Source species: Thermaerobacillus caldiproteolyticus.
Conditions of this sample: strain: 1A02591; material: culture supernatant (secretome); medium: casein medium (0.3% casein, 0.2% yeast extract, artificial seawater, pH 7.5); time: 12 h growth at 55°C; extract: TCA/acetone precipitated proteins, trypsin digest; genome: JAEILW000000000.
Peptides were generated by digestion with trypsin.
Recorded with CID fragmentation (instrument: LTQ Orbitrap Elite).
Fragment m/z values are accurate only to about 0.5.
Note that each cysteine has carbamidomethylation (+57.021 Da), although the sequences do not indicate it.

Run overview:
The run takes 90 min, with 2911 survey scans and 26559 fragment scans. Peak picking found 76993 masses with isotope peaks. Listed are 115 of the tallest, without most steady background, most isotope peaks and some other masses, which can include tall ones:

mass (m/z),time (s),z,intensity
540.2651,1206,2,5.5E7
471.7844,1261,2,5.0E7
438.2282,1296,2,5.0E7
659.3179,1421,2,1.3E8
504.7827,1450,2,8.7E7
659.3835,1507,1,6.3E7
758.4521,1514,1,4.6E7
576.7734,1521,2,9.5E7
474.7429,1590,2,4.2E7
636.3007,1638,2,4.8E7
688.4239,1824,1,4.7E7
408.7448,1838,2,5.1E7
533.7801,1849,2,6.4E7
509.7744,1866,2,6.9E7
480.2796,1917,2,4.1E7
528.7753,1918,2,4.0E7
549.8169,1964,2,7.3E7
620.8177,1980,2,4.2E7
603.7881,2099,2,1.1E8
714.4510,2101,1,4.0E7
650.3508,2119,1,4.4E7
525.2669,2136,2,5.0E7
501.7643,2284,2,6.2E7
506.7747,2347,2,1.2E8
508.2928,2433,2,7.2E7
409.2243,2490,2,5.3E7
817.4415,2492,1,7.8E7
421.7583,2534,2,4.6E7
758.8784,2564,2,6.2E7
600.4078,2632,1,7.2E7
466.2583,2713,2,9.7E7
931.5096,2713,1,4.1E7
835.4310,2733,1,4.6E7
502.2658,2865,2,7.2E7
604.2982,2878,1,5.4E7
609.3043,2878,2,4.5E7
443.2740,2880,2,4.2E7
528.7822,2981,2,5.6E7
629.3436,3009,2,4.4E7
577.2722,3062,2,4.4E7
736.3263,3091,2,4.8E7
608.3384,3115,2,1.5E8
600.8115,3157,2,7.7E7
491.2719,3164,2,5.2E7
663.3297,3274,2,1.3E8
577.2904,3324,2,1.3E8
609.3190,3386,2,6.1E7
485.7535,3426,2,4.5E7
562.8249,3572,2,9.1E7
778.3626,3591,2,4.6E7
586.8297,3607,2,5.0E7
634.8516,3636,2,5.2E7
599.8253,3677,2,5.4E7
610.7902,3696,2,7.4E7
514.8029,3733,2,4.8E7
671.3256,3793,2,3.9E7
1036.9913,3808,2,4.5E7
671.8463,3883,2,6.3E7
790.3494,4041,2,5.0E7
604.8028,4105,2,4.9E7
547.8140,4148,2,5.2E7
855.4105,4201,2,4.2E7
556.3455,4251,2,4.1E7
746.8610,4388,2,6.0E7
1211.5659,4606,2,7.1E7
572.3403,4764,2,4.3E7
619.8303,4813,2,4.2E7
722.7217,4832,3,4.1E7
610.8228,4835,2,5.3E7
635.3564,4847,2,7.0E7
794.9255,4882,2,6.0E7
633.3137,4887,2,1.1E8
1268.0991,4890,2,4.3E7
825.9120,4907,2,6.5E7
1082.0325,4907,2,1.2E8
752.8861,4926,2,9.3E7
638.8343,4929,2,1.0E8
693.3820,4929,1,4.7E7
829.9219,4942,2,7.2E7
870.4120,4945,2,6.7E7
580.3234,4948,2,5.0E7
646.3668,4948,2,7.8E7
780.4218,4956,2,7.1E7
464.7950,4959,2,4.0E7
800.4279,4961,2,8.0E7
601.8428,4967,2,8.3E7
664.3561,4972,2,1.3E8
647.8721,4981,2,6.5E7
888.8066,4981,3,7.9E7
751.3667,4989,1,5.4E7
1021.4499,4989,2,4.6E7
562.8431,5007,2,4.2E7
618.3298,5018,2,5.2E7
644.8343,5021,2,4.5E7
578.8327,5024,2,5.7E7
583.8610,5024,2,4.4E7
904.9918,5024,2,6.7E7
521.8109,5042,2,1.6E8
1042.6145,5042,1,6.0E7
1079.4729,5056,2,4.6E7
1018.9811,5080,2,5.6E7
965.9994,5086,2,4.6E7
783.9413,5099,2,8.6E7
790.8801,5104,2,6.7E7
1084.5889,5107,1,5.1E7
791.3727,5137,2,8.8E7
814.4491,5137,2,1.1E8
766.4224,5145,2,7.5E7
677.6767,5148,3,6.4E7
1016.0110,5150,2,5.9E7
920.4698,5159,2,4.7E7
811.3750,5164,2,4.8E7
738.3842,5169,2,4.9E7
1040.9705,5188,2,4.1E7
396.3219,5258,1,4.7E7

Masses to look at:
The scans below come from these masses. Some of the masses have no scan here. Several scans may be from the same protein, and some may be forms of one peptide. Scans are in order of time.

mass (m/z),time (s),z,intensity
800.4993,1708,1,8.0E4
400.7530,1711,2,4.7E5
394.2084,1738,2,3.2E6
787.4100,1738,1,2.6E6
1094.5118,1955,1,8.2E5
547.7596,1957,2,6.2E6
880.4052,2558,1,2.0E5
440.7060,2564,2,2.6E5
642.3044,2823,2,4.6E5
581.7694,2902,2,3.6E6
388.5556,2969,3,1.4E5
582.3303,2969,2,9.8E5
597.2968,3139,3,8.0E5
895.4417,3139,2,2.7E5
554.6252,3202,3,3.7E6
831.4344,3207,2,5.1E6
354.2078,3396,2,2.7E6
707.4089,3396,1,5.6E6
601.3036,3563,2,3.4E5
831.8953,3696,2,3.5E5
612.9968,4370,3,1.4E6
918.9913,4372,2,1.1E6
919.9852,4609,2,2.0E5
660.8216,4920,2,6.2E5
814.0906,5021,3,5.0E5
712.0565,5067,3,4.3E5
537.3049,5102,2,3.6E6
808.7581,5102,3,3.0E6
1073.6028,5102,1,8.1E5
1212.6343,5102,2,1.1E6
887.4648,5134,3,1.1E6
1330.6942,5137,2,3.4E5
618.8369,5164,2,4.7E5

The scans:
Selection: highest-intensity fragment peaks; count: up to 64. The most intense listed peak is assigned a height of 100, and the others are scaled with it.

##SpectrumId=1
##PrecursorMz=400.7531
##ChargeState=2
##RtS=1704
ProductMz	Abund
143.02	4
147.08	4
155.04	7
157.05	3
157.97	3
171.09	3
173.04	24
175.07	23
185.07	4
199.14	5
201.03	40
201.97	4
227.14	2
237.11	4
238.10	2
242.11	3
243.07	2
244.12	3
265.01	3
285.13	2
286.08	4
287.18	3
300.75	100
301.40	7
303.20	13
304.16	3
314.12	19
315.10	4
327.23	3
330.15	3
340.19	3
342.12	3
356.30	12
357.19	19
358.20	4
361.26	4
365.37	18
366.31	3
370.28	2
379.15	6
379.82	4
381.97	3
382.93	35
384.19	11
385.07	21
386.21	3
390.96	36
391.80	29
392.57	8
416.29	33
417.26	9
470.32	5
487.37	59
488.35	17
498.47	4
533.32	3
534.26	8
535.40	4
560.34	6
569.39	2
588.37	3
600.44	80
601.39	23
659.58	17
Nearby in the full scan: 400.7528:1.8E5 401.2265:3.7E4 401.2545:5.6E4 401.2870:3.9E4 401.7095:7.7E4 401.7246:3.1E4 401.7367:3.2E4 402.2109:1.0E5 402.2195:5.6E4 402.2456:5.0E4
Leading candidate: AELALKR
Match probability: 99%
Matched peaks:
157.05 → y(1)-H2O
173.04 → a(2)
175.07 → y(1)
201.03 → b(2)
285.13 → y(2)-H2O
300.75 → y(5)²⁺
303.20 → y(2)
314.12 → b(3)
356.30 → y(6)-H2O²⁺
357.19 → a(4)
365.37 → y(6)²⁺
385.07 → b(4)
386.21 → b(4) iso1
416.29 → y(3)
417.26 → y(3) iso1
487.37 → y(4)
488.35 → y(4) iso1
600.44 → y(5)
601.39 → y(5) iso1

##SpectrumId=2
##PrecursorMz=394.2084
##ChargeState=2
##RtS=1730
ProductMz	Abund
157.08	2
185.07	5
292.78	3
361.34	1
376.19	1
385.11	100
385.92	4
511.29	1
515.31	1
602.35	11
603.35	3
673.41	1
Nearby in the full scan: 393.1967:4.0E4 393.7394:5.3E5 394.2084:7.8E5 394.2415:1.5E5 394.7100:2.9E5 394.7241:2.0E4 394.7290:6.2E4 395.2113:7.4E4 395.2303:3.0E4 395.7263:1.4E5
Leading candidate: EFGHLGK
Match probability: 90%
Matched peaks:
292.78 → b(5)²⁺
385.11 → parent-H2O²⁺

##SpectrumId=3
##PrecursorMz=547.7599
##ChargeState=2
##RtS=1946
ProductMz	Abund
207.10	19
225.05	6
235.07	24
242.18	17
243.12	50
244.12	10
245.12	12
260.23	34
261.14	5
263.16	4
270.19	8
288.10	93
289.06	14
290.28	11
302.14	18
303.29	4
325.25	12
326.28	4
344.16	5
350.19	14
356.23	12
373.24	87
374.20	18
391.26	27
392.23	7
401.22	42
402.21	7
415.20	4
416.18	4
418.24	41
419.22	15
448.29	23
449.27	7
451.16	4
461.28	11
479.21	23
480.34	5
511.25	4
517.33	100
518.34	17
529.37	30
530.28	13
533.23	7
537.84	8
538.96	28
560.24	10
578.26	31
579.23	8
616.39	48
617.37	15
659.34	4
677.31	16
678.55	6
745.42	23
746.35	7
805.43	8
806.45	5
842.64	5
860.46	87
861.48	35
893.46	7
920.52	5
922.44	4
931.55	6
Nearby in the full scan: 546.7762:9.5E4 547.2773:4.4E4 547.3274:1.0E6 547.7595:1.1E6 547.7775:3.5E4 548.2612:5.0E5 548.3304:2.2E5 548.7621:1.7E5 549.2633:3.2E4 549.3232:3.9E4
Leading candidate: YADEVVQDR
Match probability: 99%
Matched peaks:
207.10 → a(2)
235.07 → b(2)
350.19 → b(3)
373.24 → y(6)²⁺
401.22 → y(3)-NH3
402.21 → y(3)-NH3 iso1
418.24 → y(3)
419.22 → y(3) iso1
461.28 → b(4)-H2O
479.21 → b(4)
480.34 → b(4) iso1
517.33 → y(4)
518.34 → y(4) iso1
538.96 → parent-H2O²⁺
560.24 → b(5)-H2O
578.26 → b(5)
579.23 → b(5) iso1
616.39 → y(5)
617.37 → y(5) iso1
659.34 → b(6)-H2O
677.31 → b(6)
745.42 → y(6)
746.35 → y(6) iso1
805.43 → b(7)
806.45 → b(7) iso1
860.46 → y(7)
861.48 → y(7) iso1
920.52 → b(8)
931.55 → y(8)

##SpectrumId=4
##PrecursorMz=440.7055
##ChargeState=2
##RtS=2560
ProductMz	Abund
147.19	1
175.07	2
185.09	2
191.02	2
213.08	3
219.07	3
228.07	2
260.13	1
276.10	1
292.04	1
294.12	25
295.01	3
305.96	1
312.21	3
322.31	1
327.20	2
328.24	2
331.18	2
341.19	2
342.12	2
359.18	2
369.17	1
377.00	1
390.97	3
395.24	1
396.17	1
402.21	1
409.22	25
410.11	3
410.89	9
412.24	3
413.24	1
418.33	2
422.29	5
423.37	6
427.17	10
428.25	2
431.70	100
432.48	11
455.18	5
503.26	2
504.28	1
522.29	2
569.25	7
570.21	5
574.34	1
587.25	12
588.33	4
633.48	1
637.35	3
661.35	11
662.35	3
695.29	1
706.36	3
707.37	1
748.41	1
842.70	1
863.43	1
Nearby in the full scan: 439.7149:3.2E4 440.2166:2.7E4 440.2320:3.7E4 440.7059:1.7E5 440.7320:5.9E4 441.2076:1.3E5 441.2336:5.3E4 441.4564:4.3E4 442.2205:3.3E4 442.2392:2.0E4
Leading candidate: QDDIDFK
Match probability: 99%
Matched peaks:
294.12 → y(2)
341.19 → b(3)-H2O
359.18 → b(3)
409.22 → y(3)
410.11 → y(3) iso1
431.70 → parent-H2O²⁺
455.18 → b(4)-NH3
569.25 → b(5)-H2O
587.25 → b(5)
588.33 → b(5) iso1
637.35 → y(5)
706.36 → a(6)

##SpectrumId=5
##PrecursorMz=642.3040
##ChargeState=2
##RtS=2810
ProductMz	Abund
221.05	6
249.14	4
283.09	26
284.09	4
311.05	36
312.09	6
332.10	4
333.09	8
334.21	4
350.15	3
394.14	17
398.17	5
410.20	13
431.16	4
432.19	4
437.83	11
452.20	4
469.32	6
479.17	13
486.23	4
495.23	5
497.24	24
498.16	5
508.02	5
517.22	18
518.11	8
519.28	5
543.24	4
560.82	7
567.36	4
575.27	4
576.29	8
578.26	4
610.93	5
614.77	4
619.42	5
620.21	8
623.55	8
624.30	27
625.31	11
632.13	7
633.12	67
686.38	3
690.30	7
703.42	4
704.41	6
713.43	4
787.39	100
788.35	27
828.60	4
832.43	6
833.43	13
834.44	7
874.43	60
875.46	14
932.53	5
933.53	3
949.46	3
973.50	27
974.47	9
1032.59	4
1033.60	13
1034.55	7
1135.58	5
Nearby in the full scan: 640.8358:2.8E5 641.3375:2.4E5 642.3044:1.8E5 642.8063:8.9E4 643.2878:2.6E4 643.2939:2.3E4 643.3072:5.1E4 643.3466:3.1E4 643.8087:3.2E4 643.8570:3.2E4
Leading candidate: YFVSPGGGTDAGR
Match probability: 99%
Matched peaks:
283.09 → a(2)
311.05 → b(2)
394.14 → y(9)²⁺
410.20 → b(3)
437.83 → y(10)²⁺
469.32 → a(4)
479.17 → b(4)-H2O
497.24 → b(4)
498.16 → b(4) iso1
519.28 → y(5)
560.82 → y(12)²⁺
576.29 → y(6) or b(5)-H2O
787.39 → y(9)
788.35 → y(9) iso1
874.43 → y(10)
875.46 → y(10) iso1
973.50 → y(11)
974.47 → y(11) iso1

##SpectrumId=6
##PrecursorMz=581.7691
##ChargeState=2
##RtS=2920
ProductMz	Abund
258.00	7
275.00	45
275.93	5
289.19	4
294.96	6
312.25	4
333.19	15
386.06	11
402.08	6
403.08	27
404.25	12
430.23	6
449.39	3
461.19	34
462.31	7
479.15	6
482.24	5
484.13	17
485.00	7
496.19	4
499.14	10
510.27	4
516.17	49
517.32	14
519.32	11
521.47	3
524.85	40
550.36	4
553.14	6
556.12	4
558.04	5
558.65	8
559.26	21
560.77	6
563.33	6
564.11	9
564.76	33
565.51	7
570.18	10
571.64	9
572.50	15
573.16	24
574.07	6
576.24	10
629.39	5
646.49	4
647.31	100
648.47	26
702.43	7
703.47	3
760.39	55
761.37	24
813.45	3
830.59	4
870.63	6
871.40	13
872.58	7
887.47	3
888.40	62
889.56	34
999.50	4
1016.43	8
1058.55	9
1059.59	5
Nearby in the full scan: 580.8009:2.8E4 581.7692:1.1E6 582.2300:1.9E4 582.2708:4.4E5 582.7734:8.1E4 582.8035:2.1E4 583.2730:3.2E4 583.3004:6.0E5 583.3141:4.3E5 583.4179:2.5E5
Leading candidate: no peptide assigned

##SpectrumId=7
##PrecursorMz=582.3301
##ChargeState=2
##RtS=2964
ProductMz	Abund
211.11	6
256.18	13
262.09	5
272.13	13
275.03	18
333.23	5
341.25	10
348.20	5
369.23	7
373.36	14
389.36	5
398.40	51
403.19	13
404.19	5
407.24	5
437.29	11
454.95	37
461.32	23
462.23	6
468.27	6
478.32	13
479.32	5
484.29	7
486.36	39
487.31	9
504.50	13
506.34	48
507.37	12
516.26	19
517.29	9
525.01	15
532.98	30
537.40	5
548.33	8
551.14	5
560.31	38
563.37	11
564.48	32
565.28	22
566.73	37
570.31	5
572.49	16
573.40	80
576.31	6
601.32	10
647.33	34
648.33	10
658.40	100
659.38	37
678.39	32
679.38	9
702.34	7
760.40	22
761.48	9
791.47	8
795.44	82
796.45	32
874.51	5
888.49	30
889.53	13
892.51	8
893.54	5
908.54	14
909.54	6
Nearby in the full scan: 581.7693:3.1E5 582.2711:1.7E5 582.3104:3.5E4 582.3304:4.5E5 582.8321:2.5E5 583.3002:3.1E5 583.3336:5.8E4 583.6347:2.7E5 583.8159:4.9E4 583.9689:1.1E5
Leading candidate: VGVLHGDLTPR
Match probability: 99%
Matched peaks:
256.18 → b(3)
272.13 → y(2)
341.25 → a(4)
369.23 → b(4)
373.36 → y(3)
398.40 → y(7)²⁺
454.95 → y(8)²⁺
468.27 → y(4)-H2O
478.32 → a(5)
486.36 → y(4)
487.31 → y(4) iso1
504.50 → y(9)²⁺
506.34 → b(5)
507.37 → b(5) iso1
532.98 → y(10)²⁺
563.37 → b(6)
573.40 → parent-H2O²⁺
601.32 → y(5)
658.40 → y(6)
659.38 → y(6) iso1
678.39 → b(7)
679.38 → b(7) iso1
791.47 → b(8)
795.44 → y(7)
796.45 → y(7) iso1
874.51 → b(9)-H2O
892.51 → b(9)
893.54 → b(9) iso1
908.54 → y(8)
909.54 → y(8) iso1

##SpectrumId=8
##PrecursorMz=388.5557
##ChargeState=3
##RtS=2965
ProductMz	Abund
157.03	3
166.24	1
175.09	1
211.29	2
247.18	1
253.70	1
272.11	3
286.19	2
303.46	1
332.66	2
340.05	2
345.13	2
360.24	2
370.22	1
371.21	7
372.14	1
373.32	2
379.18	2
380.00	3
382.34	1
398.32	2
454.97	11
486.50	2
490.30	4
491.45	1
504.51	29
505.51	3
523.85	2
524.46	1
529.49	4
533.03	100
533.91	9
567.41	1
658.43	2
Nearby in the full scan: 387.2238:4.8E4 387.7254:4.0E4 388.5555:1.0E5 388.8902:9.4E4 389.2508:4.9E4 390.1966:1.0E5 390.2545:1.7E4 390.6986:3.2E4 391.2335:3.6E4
The same neutral mass as scan 7, at another charge and at about the same time. Recurring here: scan 7's y(2), y(3), y(8)²⁺, y(9)²⁺ and y(10)²⁺.
Leading candidate: VGVLHGDLTPR
Match probability: 99%
Matched peaks:
272.11 → y(2)
373.32 → y(3)
454.97 → y(8)²⁺
504.51 → y(9)²⁺
523.85 → y(10)-H2O²⁺
533.03 → y(10)²⁺

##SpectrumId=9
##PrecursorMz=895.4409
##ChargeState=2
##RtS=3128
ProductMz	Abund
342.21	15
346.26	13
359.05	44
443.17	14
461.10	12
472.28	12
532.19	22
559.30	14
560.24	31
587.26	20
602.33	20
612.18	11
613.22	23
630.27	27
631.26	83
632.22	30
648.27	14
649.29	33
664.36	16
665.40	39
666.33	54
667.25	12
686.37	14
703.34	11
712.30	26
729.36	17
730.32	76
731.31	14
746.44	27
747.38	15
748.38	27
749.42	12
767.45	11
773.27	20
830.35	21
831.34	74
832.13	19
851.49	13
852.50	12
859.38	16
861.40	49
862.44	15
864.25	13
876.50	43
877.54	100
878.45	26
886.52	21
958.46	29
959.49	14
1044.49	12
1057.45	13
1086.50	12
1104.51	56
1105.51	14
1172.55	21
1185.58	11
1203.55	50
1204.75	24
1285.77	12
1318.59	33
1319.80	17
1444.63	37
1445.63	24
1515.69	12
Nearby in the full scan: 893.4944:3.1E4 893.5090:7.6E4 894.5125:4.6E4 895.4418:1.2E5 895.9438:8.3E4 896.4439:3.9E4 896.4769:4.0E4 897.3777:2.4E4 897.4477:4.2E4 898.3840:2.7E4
Leading candidate: NMIIDVGADDREDAKK
Match probability: 99%
Matched peaks:
342.21 → b(3)-NH3
346.26 → y(3)
359.05 → b(3)
461.10 → y(4)
472.28 → b(4)
559.30 → a(5)
587.26 → b(5)
602.33 → y(11)²⁺
665.40 → b(12)²⁺
686.37 → b(6)
729.36 → y(6)-NH3
746.44 → y(6)
747.38 → y(6) iso1
861.40 → y(7)
862.44 → y(7) iso1
886.52 → parent-H2O²⁺
958.46 → y(8)-H2O
959.49 → y(8)-H2O iso1
1044.49 → b(10)
1086.50 → y(10)-H2O
1104.51 → y(10)
1105.51 → y(10) iso1
1172.55 → a(11)
1185.58 → y(11)-H2O
1203.55 → y(11)
1318.59 → y(12)
1444.63 → b(13)
1445.63 → b(13) iso1
1515.69 → b(14)

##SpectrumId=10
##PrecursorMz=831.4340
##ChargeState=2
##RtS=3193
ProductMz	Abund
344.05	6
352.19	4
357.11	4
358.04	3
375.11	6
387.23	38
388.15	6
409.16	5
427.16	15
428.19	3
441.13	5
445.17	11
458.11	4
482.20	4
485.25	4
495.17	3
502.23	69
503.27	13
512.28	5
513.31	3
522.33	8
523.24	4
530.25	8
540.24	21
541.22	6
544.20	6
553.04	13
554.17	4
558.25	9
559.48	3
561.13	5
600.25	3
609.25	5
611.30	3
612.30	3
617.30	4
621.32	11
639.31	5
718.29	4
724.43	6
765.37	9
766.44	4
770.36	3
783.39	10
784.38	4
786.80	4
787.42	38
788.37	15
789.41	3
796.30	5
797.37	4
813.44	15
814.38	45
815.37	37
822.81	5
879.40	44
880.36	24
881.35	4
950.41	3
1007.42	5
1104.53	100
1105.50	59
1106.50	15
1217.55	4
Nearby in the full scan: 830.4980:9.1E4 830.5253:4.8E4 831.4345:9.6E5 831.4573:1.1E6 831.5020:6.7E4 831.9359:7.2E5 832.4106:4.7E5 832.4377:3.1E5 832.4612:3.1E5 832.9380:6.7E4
Leading candidate: TLTELPGAPGNEHAVR
Match probability: 99%
Matched peaks:
427.16 → b(4)-H2O
445.17 → b(4)
482.20 → y(4)
530.25 → a(5)
540.24 → b(5)-H2O
553.04 → y(11)²⁺
558.25 → b(5)
609.25 → y(12)²⁺
611.30 → y(5)
724.43 → y(14)²⁺
765.37 → b(8)-H2O or y(7)-NH3
783.39 → b(8)
784.38 → b(8) iso1
879.40 → y(8)
950.41 → y(9)
1007.42 → y(10)
1104.53 → y(11)
1105.50 → y(11) iso1
1217.55 → y(12)

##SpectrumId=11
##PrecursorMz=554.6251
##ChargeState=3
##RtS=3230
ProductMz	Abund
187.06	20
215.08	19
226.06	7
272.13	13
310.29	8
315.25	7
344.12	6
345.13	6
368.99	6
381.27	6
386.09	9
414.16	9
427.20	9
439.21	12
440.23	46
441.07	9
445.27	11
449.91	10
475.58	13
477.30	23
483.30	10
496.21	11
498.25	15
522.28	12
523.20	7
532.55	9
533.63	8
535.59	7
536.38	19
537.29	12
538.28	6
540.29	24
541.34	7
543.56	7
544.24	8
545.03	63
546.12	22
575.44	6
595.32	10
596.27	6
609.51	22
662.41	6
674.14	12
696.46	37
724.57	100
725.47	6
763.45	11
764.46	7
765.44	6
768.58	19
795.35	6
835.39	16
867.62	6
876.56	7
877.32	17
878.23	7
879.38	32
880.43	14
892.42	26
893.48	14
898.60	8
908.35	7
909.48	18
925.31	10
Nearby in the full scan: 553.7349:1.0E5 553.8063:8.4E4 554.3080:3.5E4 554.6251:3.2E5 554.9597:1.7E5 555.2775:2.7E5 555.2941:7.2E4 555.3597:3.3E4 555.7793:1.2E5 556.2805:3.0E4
The same neutral mass as scan 10, at another charge. Recurring here: that scan's b(4), y(8), y(12)²⁺ and y(14)²⁺.
Leading candidate: TLTELPGAPGNEHAVR
Match probability: 99%
Matched peaks:
187.06 → a(2)
215.08 → b(2)
345.13 → y(3)
427.20 → b(4)-H2O
440.23 → y(8)²⁺
445.27 → b(4)
475.58 → y(9)²⁺
540.29 → b(5)-H2O
541.34 → b(5)-H2O iso1
609.51 → y(12)²⁺
674.14 → y(13)²⁺
724.57 → y(14)²⁺
879.38 → y(8)

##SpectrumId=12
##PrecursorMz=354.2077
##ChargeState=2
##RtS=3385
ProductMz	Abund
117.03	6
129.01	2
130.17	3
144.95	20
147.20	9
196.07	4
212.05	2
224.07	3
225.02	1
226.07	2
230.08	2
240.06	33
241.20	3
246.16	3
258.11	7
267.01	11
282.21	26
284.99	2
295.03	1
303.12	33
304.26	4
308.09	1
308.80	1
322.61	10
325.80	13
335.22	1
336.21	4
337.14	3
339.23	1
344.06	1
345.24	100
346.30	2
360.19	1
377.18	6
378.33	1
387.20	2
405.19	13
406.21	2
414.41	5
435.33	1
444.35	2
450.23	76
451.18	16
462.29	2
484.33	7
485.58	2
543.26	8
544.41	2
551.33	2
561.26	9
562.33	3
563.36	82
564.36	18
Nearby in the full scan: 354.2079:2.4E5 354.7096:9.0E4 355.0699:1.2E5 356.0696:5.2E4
Leading candidate: GSIFGVK
Match probability: 99%
Matched peaks:
117.03 → a(2)
144.95 → b(2)
147.20 → y(1)
240.06 → b(3)-H2O
246.16 → y(2)
258.11 → b(3)
282.21 → y(5)²⁺
303.12 → y(3)
325.80 → y(6)²⁺
345.24 → parent-H2O²⁺
377.18 → a(4)
405.19 → b(4)
406.21 → b(4) iso1
450.23 → y(4)
451.18 → y(4) iso1
543.26 → b(6)-H2O
544.41 → b(6)-H2O iso1
561.26 → b(6)
562.33 → b(6) iso1
563.36 → y(5)
564.36 → y(5) iso1

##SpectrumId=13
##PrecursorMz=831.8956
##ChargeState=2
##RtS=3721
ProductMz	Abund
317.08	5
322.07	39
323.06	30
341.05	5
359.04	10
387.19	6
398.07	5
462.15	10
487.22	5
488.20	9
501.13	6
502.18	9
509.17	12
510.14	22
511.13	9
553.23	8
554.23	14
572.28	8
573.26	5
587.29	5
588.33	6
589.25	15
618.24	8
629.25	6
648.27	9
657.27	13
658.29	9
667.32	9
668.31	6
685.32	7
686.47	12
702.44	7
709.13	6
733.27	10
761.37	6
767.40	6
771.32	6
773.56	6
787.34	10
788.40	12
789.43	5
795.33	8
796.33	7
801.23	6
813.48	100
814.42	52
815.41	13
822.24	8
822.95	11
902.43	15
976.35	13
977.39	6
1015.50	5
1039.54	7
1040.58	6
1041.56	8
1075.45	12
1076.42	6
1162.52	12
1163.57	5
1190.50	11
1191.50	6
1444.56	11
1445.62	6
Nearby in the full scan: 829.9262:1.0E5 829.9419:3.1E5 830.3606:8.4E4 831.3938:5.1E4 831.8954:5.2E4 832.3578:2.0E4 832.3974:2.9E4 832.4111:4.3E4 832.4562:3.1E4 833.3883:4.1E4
Leading candidate: NMIIDVGADDREDAK isolated at M+1
Match probability: 99%
Matched peaks:
341.05 → b(3)-H2O
359.04 → b(3)
462.15 → y(4)
587.29 → b(5)
618.24 → y(5)
686.47 → b(6)
733.27 → y(6)
822.24 → parent-H2O²⁺
976.35 → y(9)
977.39 → y(9) iso1
1075.45 → y(10)
1076.42 → y(10) iso1
1190.50 → y(11)
1191.50 → y(11) iso1
1444.56 → b(13)
1445.62 → b(13) iso1

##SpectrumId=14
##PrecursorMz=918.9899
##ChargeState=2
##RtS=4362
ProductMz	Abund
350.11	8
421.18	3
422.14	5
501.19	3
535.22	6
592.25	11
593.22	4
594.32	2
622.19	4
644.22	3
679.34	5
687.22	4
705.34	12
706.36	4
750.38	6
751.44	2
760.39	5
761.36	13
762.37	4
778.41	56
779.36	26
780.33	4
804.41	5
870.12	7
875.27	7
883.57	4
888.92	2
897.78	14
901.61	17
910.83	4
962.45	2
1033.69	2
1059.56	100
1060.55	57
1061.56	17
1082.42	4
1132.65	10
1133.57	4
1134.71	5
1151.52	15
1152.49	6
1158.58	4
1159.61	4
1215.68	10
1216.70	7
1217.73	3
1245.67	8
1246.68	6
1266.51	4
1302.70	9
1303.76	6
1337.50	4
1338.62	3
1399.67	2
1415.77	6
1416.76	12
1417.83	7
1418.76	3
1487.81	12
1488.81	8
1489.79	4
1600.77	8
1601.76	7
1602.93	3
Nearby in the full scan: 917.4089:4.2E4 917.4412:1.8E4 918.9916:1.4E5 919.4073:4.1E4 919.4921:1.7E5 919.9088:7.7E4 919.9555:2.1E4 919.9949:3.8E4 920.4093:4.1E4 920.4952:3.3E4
Leading candidate: VHIANSGVPSAVIGICSR
Match probability: 99%
Matched peaks:
350.11 → b(3)
421.18 → b(4)
422.14 → y(3)
592.25 → y(5)
593.22 → y(5) iso1
622.19 → b(6)
679.34 → b(7)
705.34 → y(6)
706.36 → y(6) iso1
750.38 → a(8)
760.39 → b(8)-H2O
761.36 → b(8)-NH3
762.37 → b(8)-NH3 iso1
778.41 → b(8)
779.36 → b(8) iso1
804.41 → y(7)
1059.56 → y(10)
1060.55 → y(10) iso1
1132.65 → b(12)
1133.57 → b(12) iso1
1158.58 → y(11)
1159.61 → y(11) iso1
1215.68 → y(12)
1216.70 → y(12) iso1
1245.67 → b(13)
1246.68 → b(13) iso1
1302.70 → y(13) or b(14)
1399.67 → y(14)-NH3
1415.77 → b(15)
1416.76 → y(14)
1417.83 → y(14) iso1
1487.81 → y(15)
1488.81 → y(15) iso1
1600.77 → y(16)
1601.76 → y(16) iso1

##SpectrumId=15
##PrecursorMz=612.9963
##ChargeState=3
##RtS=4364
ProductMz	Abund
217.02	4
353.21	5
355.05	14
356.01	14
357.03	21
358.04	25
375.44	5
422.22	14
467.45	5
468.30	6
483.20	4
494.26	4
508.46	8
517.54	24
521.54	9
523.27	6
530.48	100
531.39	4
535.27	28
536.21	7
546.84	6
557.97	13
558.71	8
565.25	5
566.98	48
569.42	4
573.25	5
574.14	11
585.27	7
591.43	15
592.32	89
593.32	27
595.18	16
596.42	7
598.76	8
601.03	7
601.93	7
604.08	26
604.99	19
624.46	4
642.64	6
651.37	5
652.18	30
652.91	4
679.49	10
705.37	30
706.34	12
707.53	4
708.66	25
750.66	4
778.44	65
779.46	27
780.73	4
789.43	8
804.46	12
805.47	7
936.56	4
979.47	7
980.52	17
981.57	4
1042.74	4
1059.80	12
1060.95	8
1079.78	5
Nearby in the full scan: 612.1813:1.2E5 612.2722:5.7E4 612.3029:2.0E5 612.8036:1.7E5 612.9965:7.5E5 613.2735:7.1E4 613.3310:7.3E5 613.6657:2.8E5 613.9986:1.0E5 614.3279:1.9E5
The same neutral mass as scan 14, in a different charge state and at about the same time. Recurring here: that scan's b(7), b(8), y(3), y(5), y(6) and y(7).
Leading candidate: VHIANSGVPSAVIGICSR
Match probability: 90%
Matched peaks:
353.21 → y(6)²⁺
422.22 → y(3)
517.54 → b(11)²⁺
521.54 → y(10)-H2O²⁺
530.48 → y(10)²⁺
535.27 → y(4)
536.21 → y(4) iso1
557.97 → b(12)-H2O²⁺
566.98 → b(12)²⁺
592.32 → y(5)
593.32 → y(5) iso1
652.18 → b(14)²⁺ or y(13)²⁺
679.49 → b(7)
705.37 → y(6)
706.34 → y(6) iso1
708.66 → b(15)²⁺
778.44 → b(8)
779.46 → b(8) iso1
804.46 → y(7)
805.47 → y(7) iso1

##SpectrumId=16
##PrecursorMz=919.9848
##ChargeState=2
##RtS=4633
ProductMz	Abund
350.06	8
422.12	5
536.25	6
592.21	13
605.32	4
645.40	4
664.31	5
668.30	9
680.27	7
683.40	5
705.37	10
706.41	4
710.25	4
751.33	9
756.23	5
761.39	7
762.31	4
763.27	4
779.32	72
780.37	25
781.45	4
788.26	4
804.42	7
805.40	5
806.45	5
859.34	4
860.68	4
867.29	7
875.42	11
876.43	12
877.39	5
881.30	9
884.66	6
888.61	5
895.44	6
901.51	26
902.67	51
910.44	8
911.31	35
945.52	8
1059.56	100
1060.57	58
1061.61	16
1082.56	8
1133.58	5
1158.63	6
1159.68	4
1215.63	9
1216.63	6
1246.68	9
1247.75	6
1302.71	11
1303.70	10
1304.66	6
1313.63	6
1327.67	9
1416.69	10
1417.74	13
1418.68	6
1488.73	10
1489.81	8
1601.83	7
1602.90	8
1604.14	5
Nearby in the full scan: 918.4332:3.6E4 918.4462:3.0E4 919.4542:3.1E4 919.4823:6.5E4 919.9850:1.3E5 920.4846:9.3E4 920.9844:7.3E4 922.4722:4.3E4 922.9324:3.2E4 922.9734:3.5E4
Leading candidate: VHIAN[+0.9840]SGVPSAVIGICSR isolated at M+1
Match probability: 90%
Matched peaks:
350.06 → b(3)
422.12 → y(3)
536.25 → b(5)
592.21 → y(5)
605.32 → b(6)-H2O
680.27 → b(7)
705.37 → y(6)
706.41 → y(6) iso1
751.33 → a(8)
761.39 → b(8)-H2O
779.32 → b(8)
780.37 → b(8) iso1
804.42 → y(7)
859.34 → b(9)-NH3
875.42 → y(8)
876.43 → b(9)
877.39 → b(9) iso1
910.44 → parent-H2O²⁺
911.31 → parent-NH3²⁺
1059.56 → y(10)
1060.57 → y(10) iso1
1133.58 → b(12)
1158.63 → y(11)
1159.68 → y(11) iso1
1215.63 → y(12)
1216.63 → y(12) iso1
1246.68 → b(13)
1247.75 → b(13) iso1
1302.71 → y(13)
1303.70 → b(14)
1304.66 → b(14) iso1
1416.69 → b(15)
1417.74 → y(14)
1418.68 → y(14) iso1
1488.73 → y(15)
1489.81 → y(15) iso1
1601.83 → y(16)

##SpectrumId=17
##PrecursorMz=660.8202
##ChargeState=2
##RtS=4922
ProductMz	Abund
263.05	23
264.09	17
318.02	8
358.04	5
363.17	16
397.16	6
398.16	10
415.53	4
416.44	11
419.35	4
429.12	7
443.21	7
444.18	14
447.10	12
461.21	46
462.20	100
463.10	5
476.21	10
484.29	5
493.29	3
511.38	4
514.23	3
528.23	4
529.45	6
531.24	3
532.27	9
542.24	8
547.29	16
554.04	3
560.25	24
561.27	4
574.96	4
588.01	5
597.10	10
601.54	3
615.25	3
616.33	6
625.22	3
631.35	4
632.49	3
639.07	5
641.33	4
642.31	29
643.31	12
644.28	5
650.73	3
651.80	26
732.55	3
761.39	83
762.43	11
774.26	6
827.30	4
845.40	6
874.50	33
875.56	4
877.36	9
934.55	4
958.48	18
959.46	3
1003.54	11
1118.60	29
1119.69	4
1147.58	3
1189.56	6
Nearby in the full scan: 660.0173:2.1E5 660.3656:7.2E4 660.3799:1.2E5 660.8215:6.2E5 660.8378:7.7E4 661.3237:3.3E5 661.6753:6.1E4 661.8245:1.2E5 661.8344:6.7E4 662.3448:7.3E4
Leading candidate: MADEIVDALSEK
Match probability: 99%
Matched peaks:
318.02 → b(3)
363.17 → y(3)
429.12 → b(4)-H2O
447.10 → b(4)
476.21 → y(4)
532.27 → a(5)
542.24 → b(5)-H2O
547.29 → y(5)
560.25 → b(5)
561.27 → b(5) iso1
631.35 → a(6)
641.33 → b(6)-H2O
651.80 → parent-H2O²⁺
761.39 → y(7)
762.43 → y(7) iso1
774.26 → b(7)
827.30 → b(8)-H2O
845.40 → b(8)
874.50 → y(8)
875.56 → y(8) iso1
958.48 → b(9)
959.46 → b(9) iso1
1003.54 → y(9)
1118.60 → y(10)
1119.69 → y(10) iso1
1189.56 → y(11)

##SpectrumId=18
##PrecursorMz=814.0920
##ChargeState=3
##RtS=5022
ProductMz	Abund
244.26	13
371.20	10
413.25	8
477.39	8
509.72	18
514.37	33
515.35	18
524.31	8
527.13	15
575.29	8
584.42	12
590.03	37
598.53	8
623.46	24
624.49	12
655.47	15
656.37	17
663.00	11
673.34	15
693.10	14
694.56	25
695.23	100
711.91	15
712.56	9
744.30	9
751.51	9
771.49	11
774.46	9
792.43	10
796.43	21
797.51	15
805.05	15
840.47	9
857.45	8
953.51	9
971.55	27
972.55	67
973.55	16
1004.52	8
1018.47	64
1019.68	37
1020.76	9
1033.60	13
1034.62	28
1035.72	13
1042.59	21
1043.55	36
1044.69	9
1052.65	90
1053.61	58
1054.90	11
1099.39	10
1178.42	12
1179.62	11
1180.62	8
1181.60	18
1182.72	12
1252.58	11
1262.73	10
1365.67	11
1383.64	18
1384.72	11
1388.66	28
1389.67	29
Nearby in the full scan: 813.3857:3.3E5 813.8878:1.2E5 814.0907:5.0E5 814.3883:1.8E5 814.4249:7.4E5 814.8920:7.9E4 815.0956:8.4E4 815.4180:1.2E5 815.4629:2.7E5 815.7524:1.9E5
Leading candidate: MGIKPGQQIVPICPFTPM[+15.9949]ANPK
Match probability: 99%
Matched peaks:
244.26 → y(2)
413.25 → b(4)-NH3
477.39 → b(9)²⁺
509.72 → y(9)²⁺
527.13 → b(5) or b(10)²⁺
575.29 → b(11)²⁺
584.42 → b(6)
590.03 → y(10)²⁺
656.37 → y(6)-NH3
673.34 → y(6)
695.23 → y(12)²⁺
711.91 → b(13)²⁺
744.30 → y(13)²⁺
751.51 → b(14)-H2O²⁺ or y(20)³⁺
774.46 → y(7)
840.47 → b(8)
953.51 → b(9)
1018.47 → y(9)
1034.62 → b(10)-H2O
1035.72 → b(10)-H2O iso1
1052.65 → b(10)
1053.61 → b(10) iso1
1099.39 → b(20)²⁺
1178.42 → y(10)
1179.62 → y(10) iso1
1262.73 → b(12)
1388.66 → y(12)
1389.67 → y(12) iso1

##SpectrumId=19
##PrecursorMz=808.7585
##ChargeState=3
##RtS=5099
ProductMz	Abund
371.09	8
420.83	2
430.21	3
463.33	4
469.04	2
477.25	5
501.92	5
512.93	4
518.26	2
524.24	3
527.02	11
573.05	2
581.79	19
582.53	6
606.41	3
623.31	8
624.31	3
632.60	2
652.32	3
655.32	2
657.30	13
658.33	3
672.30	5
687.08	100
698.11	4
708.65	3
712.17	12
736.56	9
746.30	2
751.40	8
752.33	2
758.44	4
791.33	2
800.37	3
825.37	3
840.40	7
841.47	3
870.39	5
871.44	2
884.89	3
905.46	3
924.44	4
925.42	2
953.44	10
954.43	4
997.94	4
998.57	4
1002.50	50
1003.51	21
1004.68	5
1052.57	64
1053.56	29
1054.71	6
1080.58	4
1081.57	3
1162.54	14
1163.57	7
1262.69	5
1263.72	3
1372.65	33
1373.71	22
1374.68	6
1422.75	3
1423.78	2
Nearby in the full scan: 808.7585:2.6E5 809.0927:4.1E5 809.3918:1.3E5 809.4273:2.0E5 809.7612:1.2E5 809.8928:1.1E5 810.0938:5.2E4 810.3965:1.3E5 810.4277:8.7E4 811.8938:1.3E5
Against scan 18, this peptide measures about 16.00 Da lighter. Recurring here: scan 18's b(8), b(9), b(9)²⁺, b(10), b(12) and b(13)²⁺. Shifted by that mass, divided by the ion's charge: that scan's y(6) to 657.30, y(7) to 758.44, y(9) to 1002.50, y(10) to 1162.54, y(10)²⁺ to 581.79.
Leading candidate: MGIKPGQQIVPICPFTPMANPK
Match probability: 99%
Matched peaks:
420.83 → b(8)²⁺
430.21 → b(4)
477.25 → b(9)²⁺
527.02 → b(10)²⁺
581.79 → y(10)²⁺
623.31 → b(12)-NH3²⁺ or b(12)-H2O²⁺
657.30 → y(6)
658.33 → y(6) iso1
687.08 → y(12)²⁺
712.17 → b(13)²⁺
736.56 → y(13)²⁺
751.40 → b(14)-H2O²⁺
758.44 → y(7)
840.40 → b(8)
841.47 → b(8) iso1
905.46 → y(8)
953.44 → b(9)
954.43 → b(9) iso1
997.94 → y(18)²⁺
1002.50 → y(9)
1003.51 → y(9) iso1
1052.57 → b(10)
1053.56 → b(10) iso1
1162.54 → y(10)
1163.57 → y(10) iso1
1262.69 → b(12)
1263.72 → b(12) iso1
1372.65 → y(12)
1373.71 → y(12) iso1
1422.75 → b(13)
1423.78 → b(13) iso1

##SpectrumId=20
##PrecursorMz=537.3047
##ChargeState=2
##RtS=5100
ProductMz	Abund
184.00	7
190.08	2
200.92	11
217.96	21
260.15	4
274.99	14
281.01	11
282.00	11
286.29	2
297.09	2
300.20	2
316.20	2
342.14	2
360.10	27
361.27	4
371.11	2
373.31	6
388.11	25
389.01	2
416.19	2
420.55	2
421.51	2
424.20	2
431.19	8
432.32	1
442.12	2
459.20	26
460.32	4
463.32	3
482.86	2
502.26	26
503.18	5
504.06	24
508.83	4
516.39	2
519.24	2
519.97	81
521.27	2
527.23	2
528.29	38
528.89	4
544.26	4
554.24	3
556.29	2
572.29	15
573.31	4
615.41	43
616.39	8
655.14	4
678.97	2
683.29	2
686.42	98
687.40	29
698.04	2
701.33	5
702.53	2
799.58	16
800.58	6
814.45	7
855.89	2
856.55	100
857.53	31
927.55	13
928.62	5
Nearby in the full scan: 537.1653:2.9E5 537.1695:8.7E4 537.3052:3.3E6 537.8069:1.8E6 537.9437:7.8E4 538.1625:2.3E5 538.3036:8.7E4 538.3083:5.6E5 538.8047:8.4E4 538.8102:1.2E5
Leading candidate: GCGLAIELLK
Match probability: 99%
Matched peaks:
217.96 → b(2)
260.15 → y(2)
274.99 → b(3)
360.10 → a(4)
373.31 → y(3)
388.11 → b(4)
389.01 → b(4) iso1
431.19 → a(5)
459.20 → b(5)
460.32 → b(5) iso1
502.26 → y(4)
503.18 → y(4) iso1
508.83 → y(9)²⁺
528.29 → parent-H2O²⁺
544.26 → a(6)
554.24 → b(6)-H2O
572.29 → b(6)
573.31 → b(6) iso1
615.41 → y(5)
616.39 → y(5) iso1
686.42 → y(6)
687.40 → y(6) iso1
701.33 → b(7)
702.53 → b(7) iso1
799.58 → y(7)
800.58 → y(7) iso1
814.45 → b(8)
856.55 → y(8)
857.53 → y(8) iso1
927.55 → b(9)
928.62 → b(9) iso1

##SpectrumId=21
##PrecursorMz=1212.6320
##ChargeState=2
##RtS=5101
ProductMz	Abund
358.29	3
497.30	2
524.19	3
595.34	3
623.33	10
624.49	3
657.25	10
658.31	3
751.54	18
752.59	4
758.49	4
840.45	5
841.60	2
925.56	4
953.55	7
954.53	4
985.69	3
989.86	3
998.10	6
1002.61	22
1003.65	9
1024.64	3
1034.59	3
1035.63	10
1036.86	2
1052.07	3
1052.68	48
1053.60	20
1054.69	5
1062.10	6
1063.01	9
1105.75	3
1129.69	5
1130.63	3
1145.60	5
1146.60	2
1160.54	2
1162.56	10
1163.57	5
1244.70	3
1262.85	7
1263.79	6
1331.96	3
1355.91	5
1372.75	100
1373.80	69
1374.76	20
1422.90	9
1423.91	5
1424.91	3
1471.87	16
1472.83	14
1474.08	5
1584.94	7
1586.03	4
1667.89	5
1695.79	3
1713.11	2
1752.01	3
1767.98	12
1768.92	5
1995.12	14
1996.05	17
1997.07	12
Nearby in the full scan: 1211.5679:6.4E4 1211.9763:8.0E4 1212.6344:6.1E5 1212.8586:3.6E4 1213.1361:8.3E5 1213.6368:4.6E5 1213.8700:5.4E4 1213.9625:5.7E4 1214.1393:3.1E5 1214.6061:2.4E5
The same neutral mass as scan 19, in a different charge state and at about the same time. Shared peaks include that scan's b(12), b(13), y(6), y(7), y(9), y(10), y(12) and y(18)²⁺.
Leading candidate: MGIKPGQQIVPICPFTPMANPK
Match probability: 99%
Matched peaks:
358.29 → y(3)
657.25 → y(6)
658.31 → y(6) iso1
751.54 → b(14)-H2O²⁺
758.49 → y(7)
840.45 → b(8)
841.60 → b(8) iso1
925.56 → a(9)
953.55 → b(9)
954.53 → b(9) iso1
985.69 → y(9)-NH3
998.10 → y(18)²⁺
1002.61 → y(9)
1003.65 → y(9) iso1
1024.64 → a(10)
1034.59 → b(10)-H2O
1035.63 → b(10)-NH3
1052.68 → b(10)
1053.60 → b(10) iso1
1062.10 → y(19)²⁺
1145.60 → y(10)-NH3
1146.60 → y(10)-NH3 iso1
1162.56 → y(10)
1163.57 → y(10) iso1
1244.70 → b(12)-H2O
1262.85 → b(12)
1263.79 → b(12) iso1
1372.75 → y(12)
1373.80 → y(12) iso1
1422.90 → b(13)
1423.91 → b(13) iso1
1471.87 → y(13)
1472.83 → y(13) iso1
1584.94 → y(14)
1586.03 → y(14) iso1
1713.11 → y(15)
1767.98 → b(16)
1768.92 → b(16) iso1
1995.12 → y(18)

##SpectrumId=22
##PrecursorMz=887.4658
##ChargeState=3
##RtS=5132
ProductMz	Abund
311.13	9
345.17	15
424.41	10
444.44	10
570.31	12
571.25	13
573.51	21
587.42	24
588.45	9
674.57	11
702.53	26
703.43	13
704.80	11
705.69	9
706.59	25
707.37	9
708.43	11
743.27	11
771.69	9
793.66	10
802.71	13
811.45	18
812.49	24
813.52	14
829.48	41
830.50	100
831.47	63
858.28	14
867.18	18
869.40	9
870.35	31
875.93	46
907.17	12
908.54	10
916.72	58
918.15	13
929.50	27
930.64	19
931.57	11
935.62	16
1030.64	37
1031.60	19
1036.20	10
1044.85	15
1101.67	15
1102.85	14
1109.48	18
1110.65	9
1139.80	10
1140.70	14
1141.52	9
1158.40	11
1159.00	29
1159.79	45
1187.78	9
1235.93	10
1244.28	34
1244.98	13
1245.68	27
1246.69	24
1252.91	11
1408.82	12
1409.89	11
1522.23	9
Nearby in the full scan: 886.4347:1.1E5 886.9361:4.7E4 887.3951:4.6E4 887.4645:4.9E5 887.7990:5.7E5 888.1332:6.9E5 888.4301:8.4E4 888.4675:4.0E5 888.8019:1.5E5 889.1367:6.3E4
Leading candidate: ELKDETLPNVLYSGATVQEEVGLR
Match probability: 99%
Matched peaks:
345.17 → y(3)
444.44 → y(4)
570.31 → b(10)²⁺
573.51 → y(5)
587.42 → a(5)
702.53 → y(6)
703.43 → y(6) iso1
704.80 → y(13)²⁺
708.43 → b(12)²⁺
771.69 → b(14)-H2O²⁺
812.49 → b(7)-NH3 or y(7)-H2O
829.48 → b(7)
830.50 → y(7)
831.47 → y(7) iso1
907.17 → b(17)-H2O²⁺
908.54 → b(8)-H2O
916.72 → y(17)²⁺
929.50 → y(8)
930.64 → y(8) iso1
1030.64 → y(9)
1031.60 → y(9) iso1
1044.85 → b(19)²⁺
1101.67 → y(10)
1102.85 → y(10) iso1
1139.80 → b(10)
1140.70 → y(11)-H2O
1141.52 → y(11)-H2O iso1
1245.68 → y(12)
1246.69 → y(12) iso1
1408.82 → y(13)
1409.89 → y(13) iso1

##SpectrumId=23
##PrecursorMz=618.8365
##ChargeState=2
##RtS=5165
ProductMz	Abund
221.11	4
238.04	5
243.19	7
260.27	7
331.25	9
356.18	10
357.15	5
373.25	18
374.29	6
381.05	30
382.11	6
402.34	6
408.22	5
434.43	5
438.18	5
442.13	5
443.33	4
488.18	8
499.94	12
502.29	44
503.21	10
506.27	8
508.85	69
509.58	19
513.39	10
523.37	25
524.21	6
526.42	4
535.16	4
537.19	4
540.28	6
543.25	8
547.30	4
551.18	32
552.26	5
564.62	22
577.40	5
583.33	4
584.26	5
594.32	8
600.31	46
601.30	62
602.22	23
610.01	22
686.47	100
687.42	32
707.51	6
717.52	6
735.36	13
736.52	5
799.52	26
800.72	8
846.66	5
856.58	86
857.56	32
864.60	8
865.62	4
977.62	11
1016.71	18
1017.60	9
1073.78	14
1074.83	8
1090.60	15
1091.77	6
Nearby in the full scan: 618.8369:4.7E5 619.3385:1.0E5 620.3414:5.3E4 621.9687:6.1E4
Against scan 20, the neutral mass is about 163.06 Da heavier. The peaks in common include scan 20's y(2), y(3), y(4), y(6), y(7), y(8) and y(9)²⁺. Shifted by that mass: scan 20's b(2) to 381.05 (b(3) here), b(3) to 438.18 (b(4) here), b(4) to 551.18 (b(5) here), b(6) to 735.36 (b(7) here), b(8) to 977.62 (b(9) here).
Leading candidate: YGCGLAIELLK
Match probability: 99%
Matched peaks:
221.11 → b(2)
243.19 → y(2)-NH3
260.27 → y(2)
356.18 → y(3)-NH3
373.25 → y(3)
374.29 → y(3) iso1
381.05 → b(3)
382.11 → b(3) iso1
438.18 → b(4)
499.94 → y(9)-H2O²⁺
502.29 → y(4)
503.21 → y(4) iso1
508.85 → y(9)²⁺
551.18 → b(5)
552.26 → b(5) iso1
594.32 → a(6)
610.01 → parent-H2O²⁺
686.47 → y(6)
687.42 → y(6) iso1
735.36 → b(7)
736.52 → b(7) iso1
799.52 → y(7)
800.72 → y(7) iso1
856.58 → y(8)
857.56 → y(8) iso1
977.62 → b(9)
1016.71 → y(9)
1017.60 → y(9) iso1
1073.78 → y(10)
1074.83 → y(10) iso1
1090.60 → b(10)
1091.77 → b(10) iso1

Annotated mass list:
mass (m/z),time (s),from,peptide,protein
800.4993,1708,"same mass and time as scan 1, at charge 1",AELALKR,atpC
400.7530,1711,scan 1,AELALKR,atpC
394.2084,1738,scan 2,EFGHLGK,Putative aminopeptidase FrvX (A0A7W0BYV3)
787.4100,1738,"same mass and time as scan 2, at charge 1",EFGHLGK,Putative aminopeptidase FrvX (A0A7W0BYV3)
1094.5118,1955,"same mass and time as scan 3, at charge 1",YADEVVQDR,Putative aminopeptidase FrvX (A0A7W0BYV3)
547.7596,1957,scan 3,YADEVVQDR,Putative aminopeptidase FrvX (A0A7W0BYV3)
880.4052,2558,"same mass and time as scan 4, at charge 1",QDDIDFK,atpC
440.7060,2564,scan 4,QDDIDFK,atpC
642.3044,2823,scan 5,YFVSPGGGTDAGR,Putative aminopeptidase FrvX (A0A7W0BYV3)
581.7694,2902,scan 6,no label,-
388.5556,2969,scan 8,VGVLHGDLTPR,cshB
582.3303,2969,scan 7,VGVLHGDLTPR,cshB
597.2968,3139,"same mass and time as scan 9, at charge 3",NMIIDVGADDREDAKK,Putative aminopeptidase FrvX (A0A7W0BYV3)
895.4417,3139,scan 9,NMIIDVGADDREDAKK,Putative aminopeptidase FrvX (A0A7W0BYV3)
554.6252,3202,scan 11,TLTELPGAPGNEHAVR,Putative aminopeptidase FrvX (A0A7W0BYV3)
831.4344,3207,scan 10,TLTELPGAPGNEHAVR,Putative aminopeptidase FrvX (A0A7W0BYV3)
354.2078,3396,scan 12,GSIFGVK,Putative aminopeptidase FrvX (A0A7W0BYV3)
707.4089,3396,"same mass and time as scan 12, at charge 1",GSIFGVK,Putative aminopeptidase FrvX (A0A7W0BYV3)
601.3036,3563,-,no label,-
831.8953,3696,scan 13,NMIIDVGADDREDAK isolated at M+1,Putative aminopeptidase FrvX (A0A7W0BYV3)
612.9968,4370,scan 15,VHIANSGVPSAVIGICSR,Putative aminopeptidase FrvX (A0A7W0BYV3)
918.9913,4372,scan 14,VHIANSGVPSAVIGICSR,Putative aminopeptidase FrvX (A0A7W0BYV3)
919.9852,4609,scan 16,VHIAN[+0.9840]SGVPSAVIGICSR isolated at M+1,Putative aminopeptidase FrvX (A0A7W0BYV3)
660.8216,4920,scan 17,MADEIVDALSEK,cshB
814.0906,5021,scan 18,MGIKPGQQIVPICPFTPM[+15.9949]ANPK,Putative aminopeptidase FrvX (A0A7W0BYV3)
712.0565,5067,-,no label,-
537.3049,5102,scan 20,GCGLAIELLK,Putative aminopeptidase FrvX (A0A7W0BYV3)
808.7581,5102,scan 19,MGIKPGQQIVPICPFTPMANPK,Putative aminopeptidase FrvX (A0A7W0BYV3)
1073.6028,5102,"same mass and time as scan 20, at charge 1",GCGLAIELLK,Putative aminopeptidase FrvX (A0A7W0BYV3)
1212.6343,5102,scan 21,MGIKPGQQIVPICPFTPMANPK,Putative aminopeptidase FrvX (A0A7W0BYV3)
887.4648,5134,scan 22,ELKDETLPNVLYSGATVQEEVGLR,Putative aminopeptidase FrvX (A0A7W0BYV3)
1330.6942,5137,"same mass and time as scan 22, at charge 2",ELKDETLPNVLYSGATVQEEVGLR,Putative aminopeptidase FrvX (A0A7W0BYV3)
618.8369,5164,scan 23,YGCGLAIELLK,Putative aminopeptidase FrvX (A0A7W0BYV3)

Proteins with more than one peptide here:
- Scans 1 and 4: 2 peptides of ATP synthase epsilon chain (atpC, A0A7V9Z5U7, Thermaerobacillus caldiproteolyticus). These scans cover residues 108-114 and 116-122 of its 133 residues.
- Scans 2, 3, 5, 9, 10, 11, 12, 13, 14, 15, 16, 18, 19, 20, 21, 22 and 23: 12 peptides of Putative aminopeptidase FrvX (HNR31_000603, A0A7W0BYV3, Thermaerobacillus caldiproteolyticus). These scans cover residues 11-26, 36-44, 46-52, 135-172, 183-217, 248-254 and 288-318 of its 358 residues.
- Scans 7, 8 and 17: 2 peptides of DEAD-box ATP-dependent RNA helicase CshB (cshB, A0A7W0BYJ5, Thermaerobacillus caldiproteolyticus). These scans cover residues 258-269 and 273-283 of its 435 residues.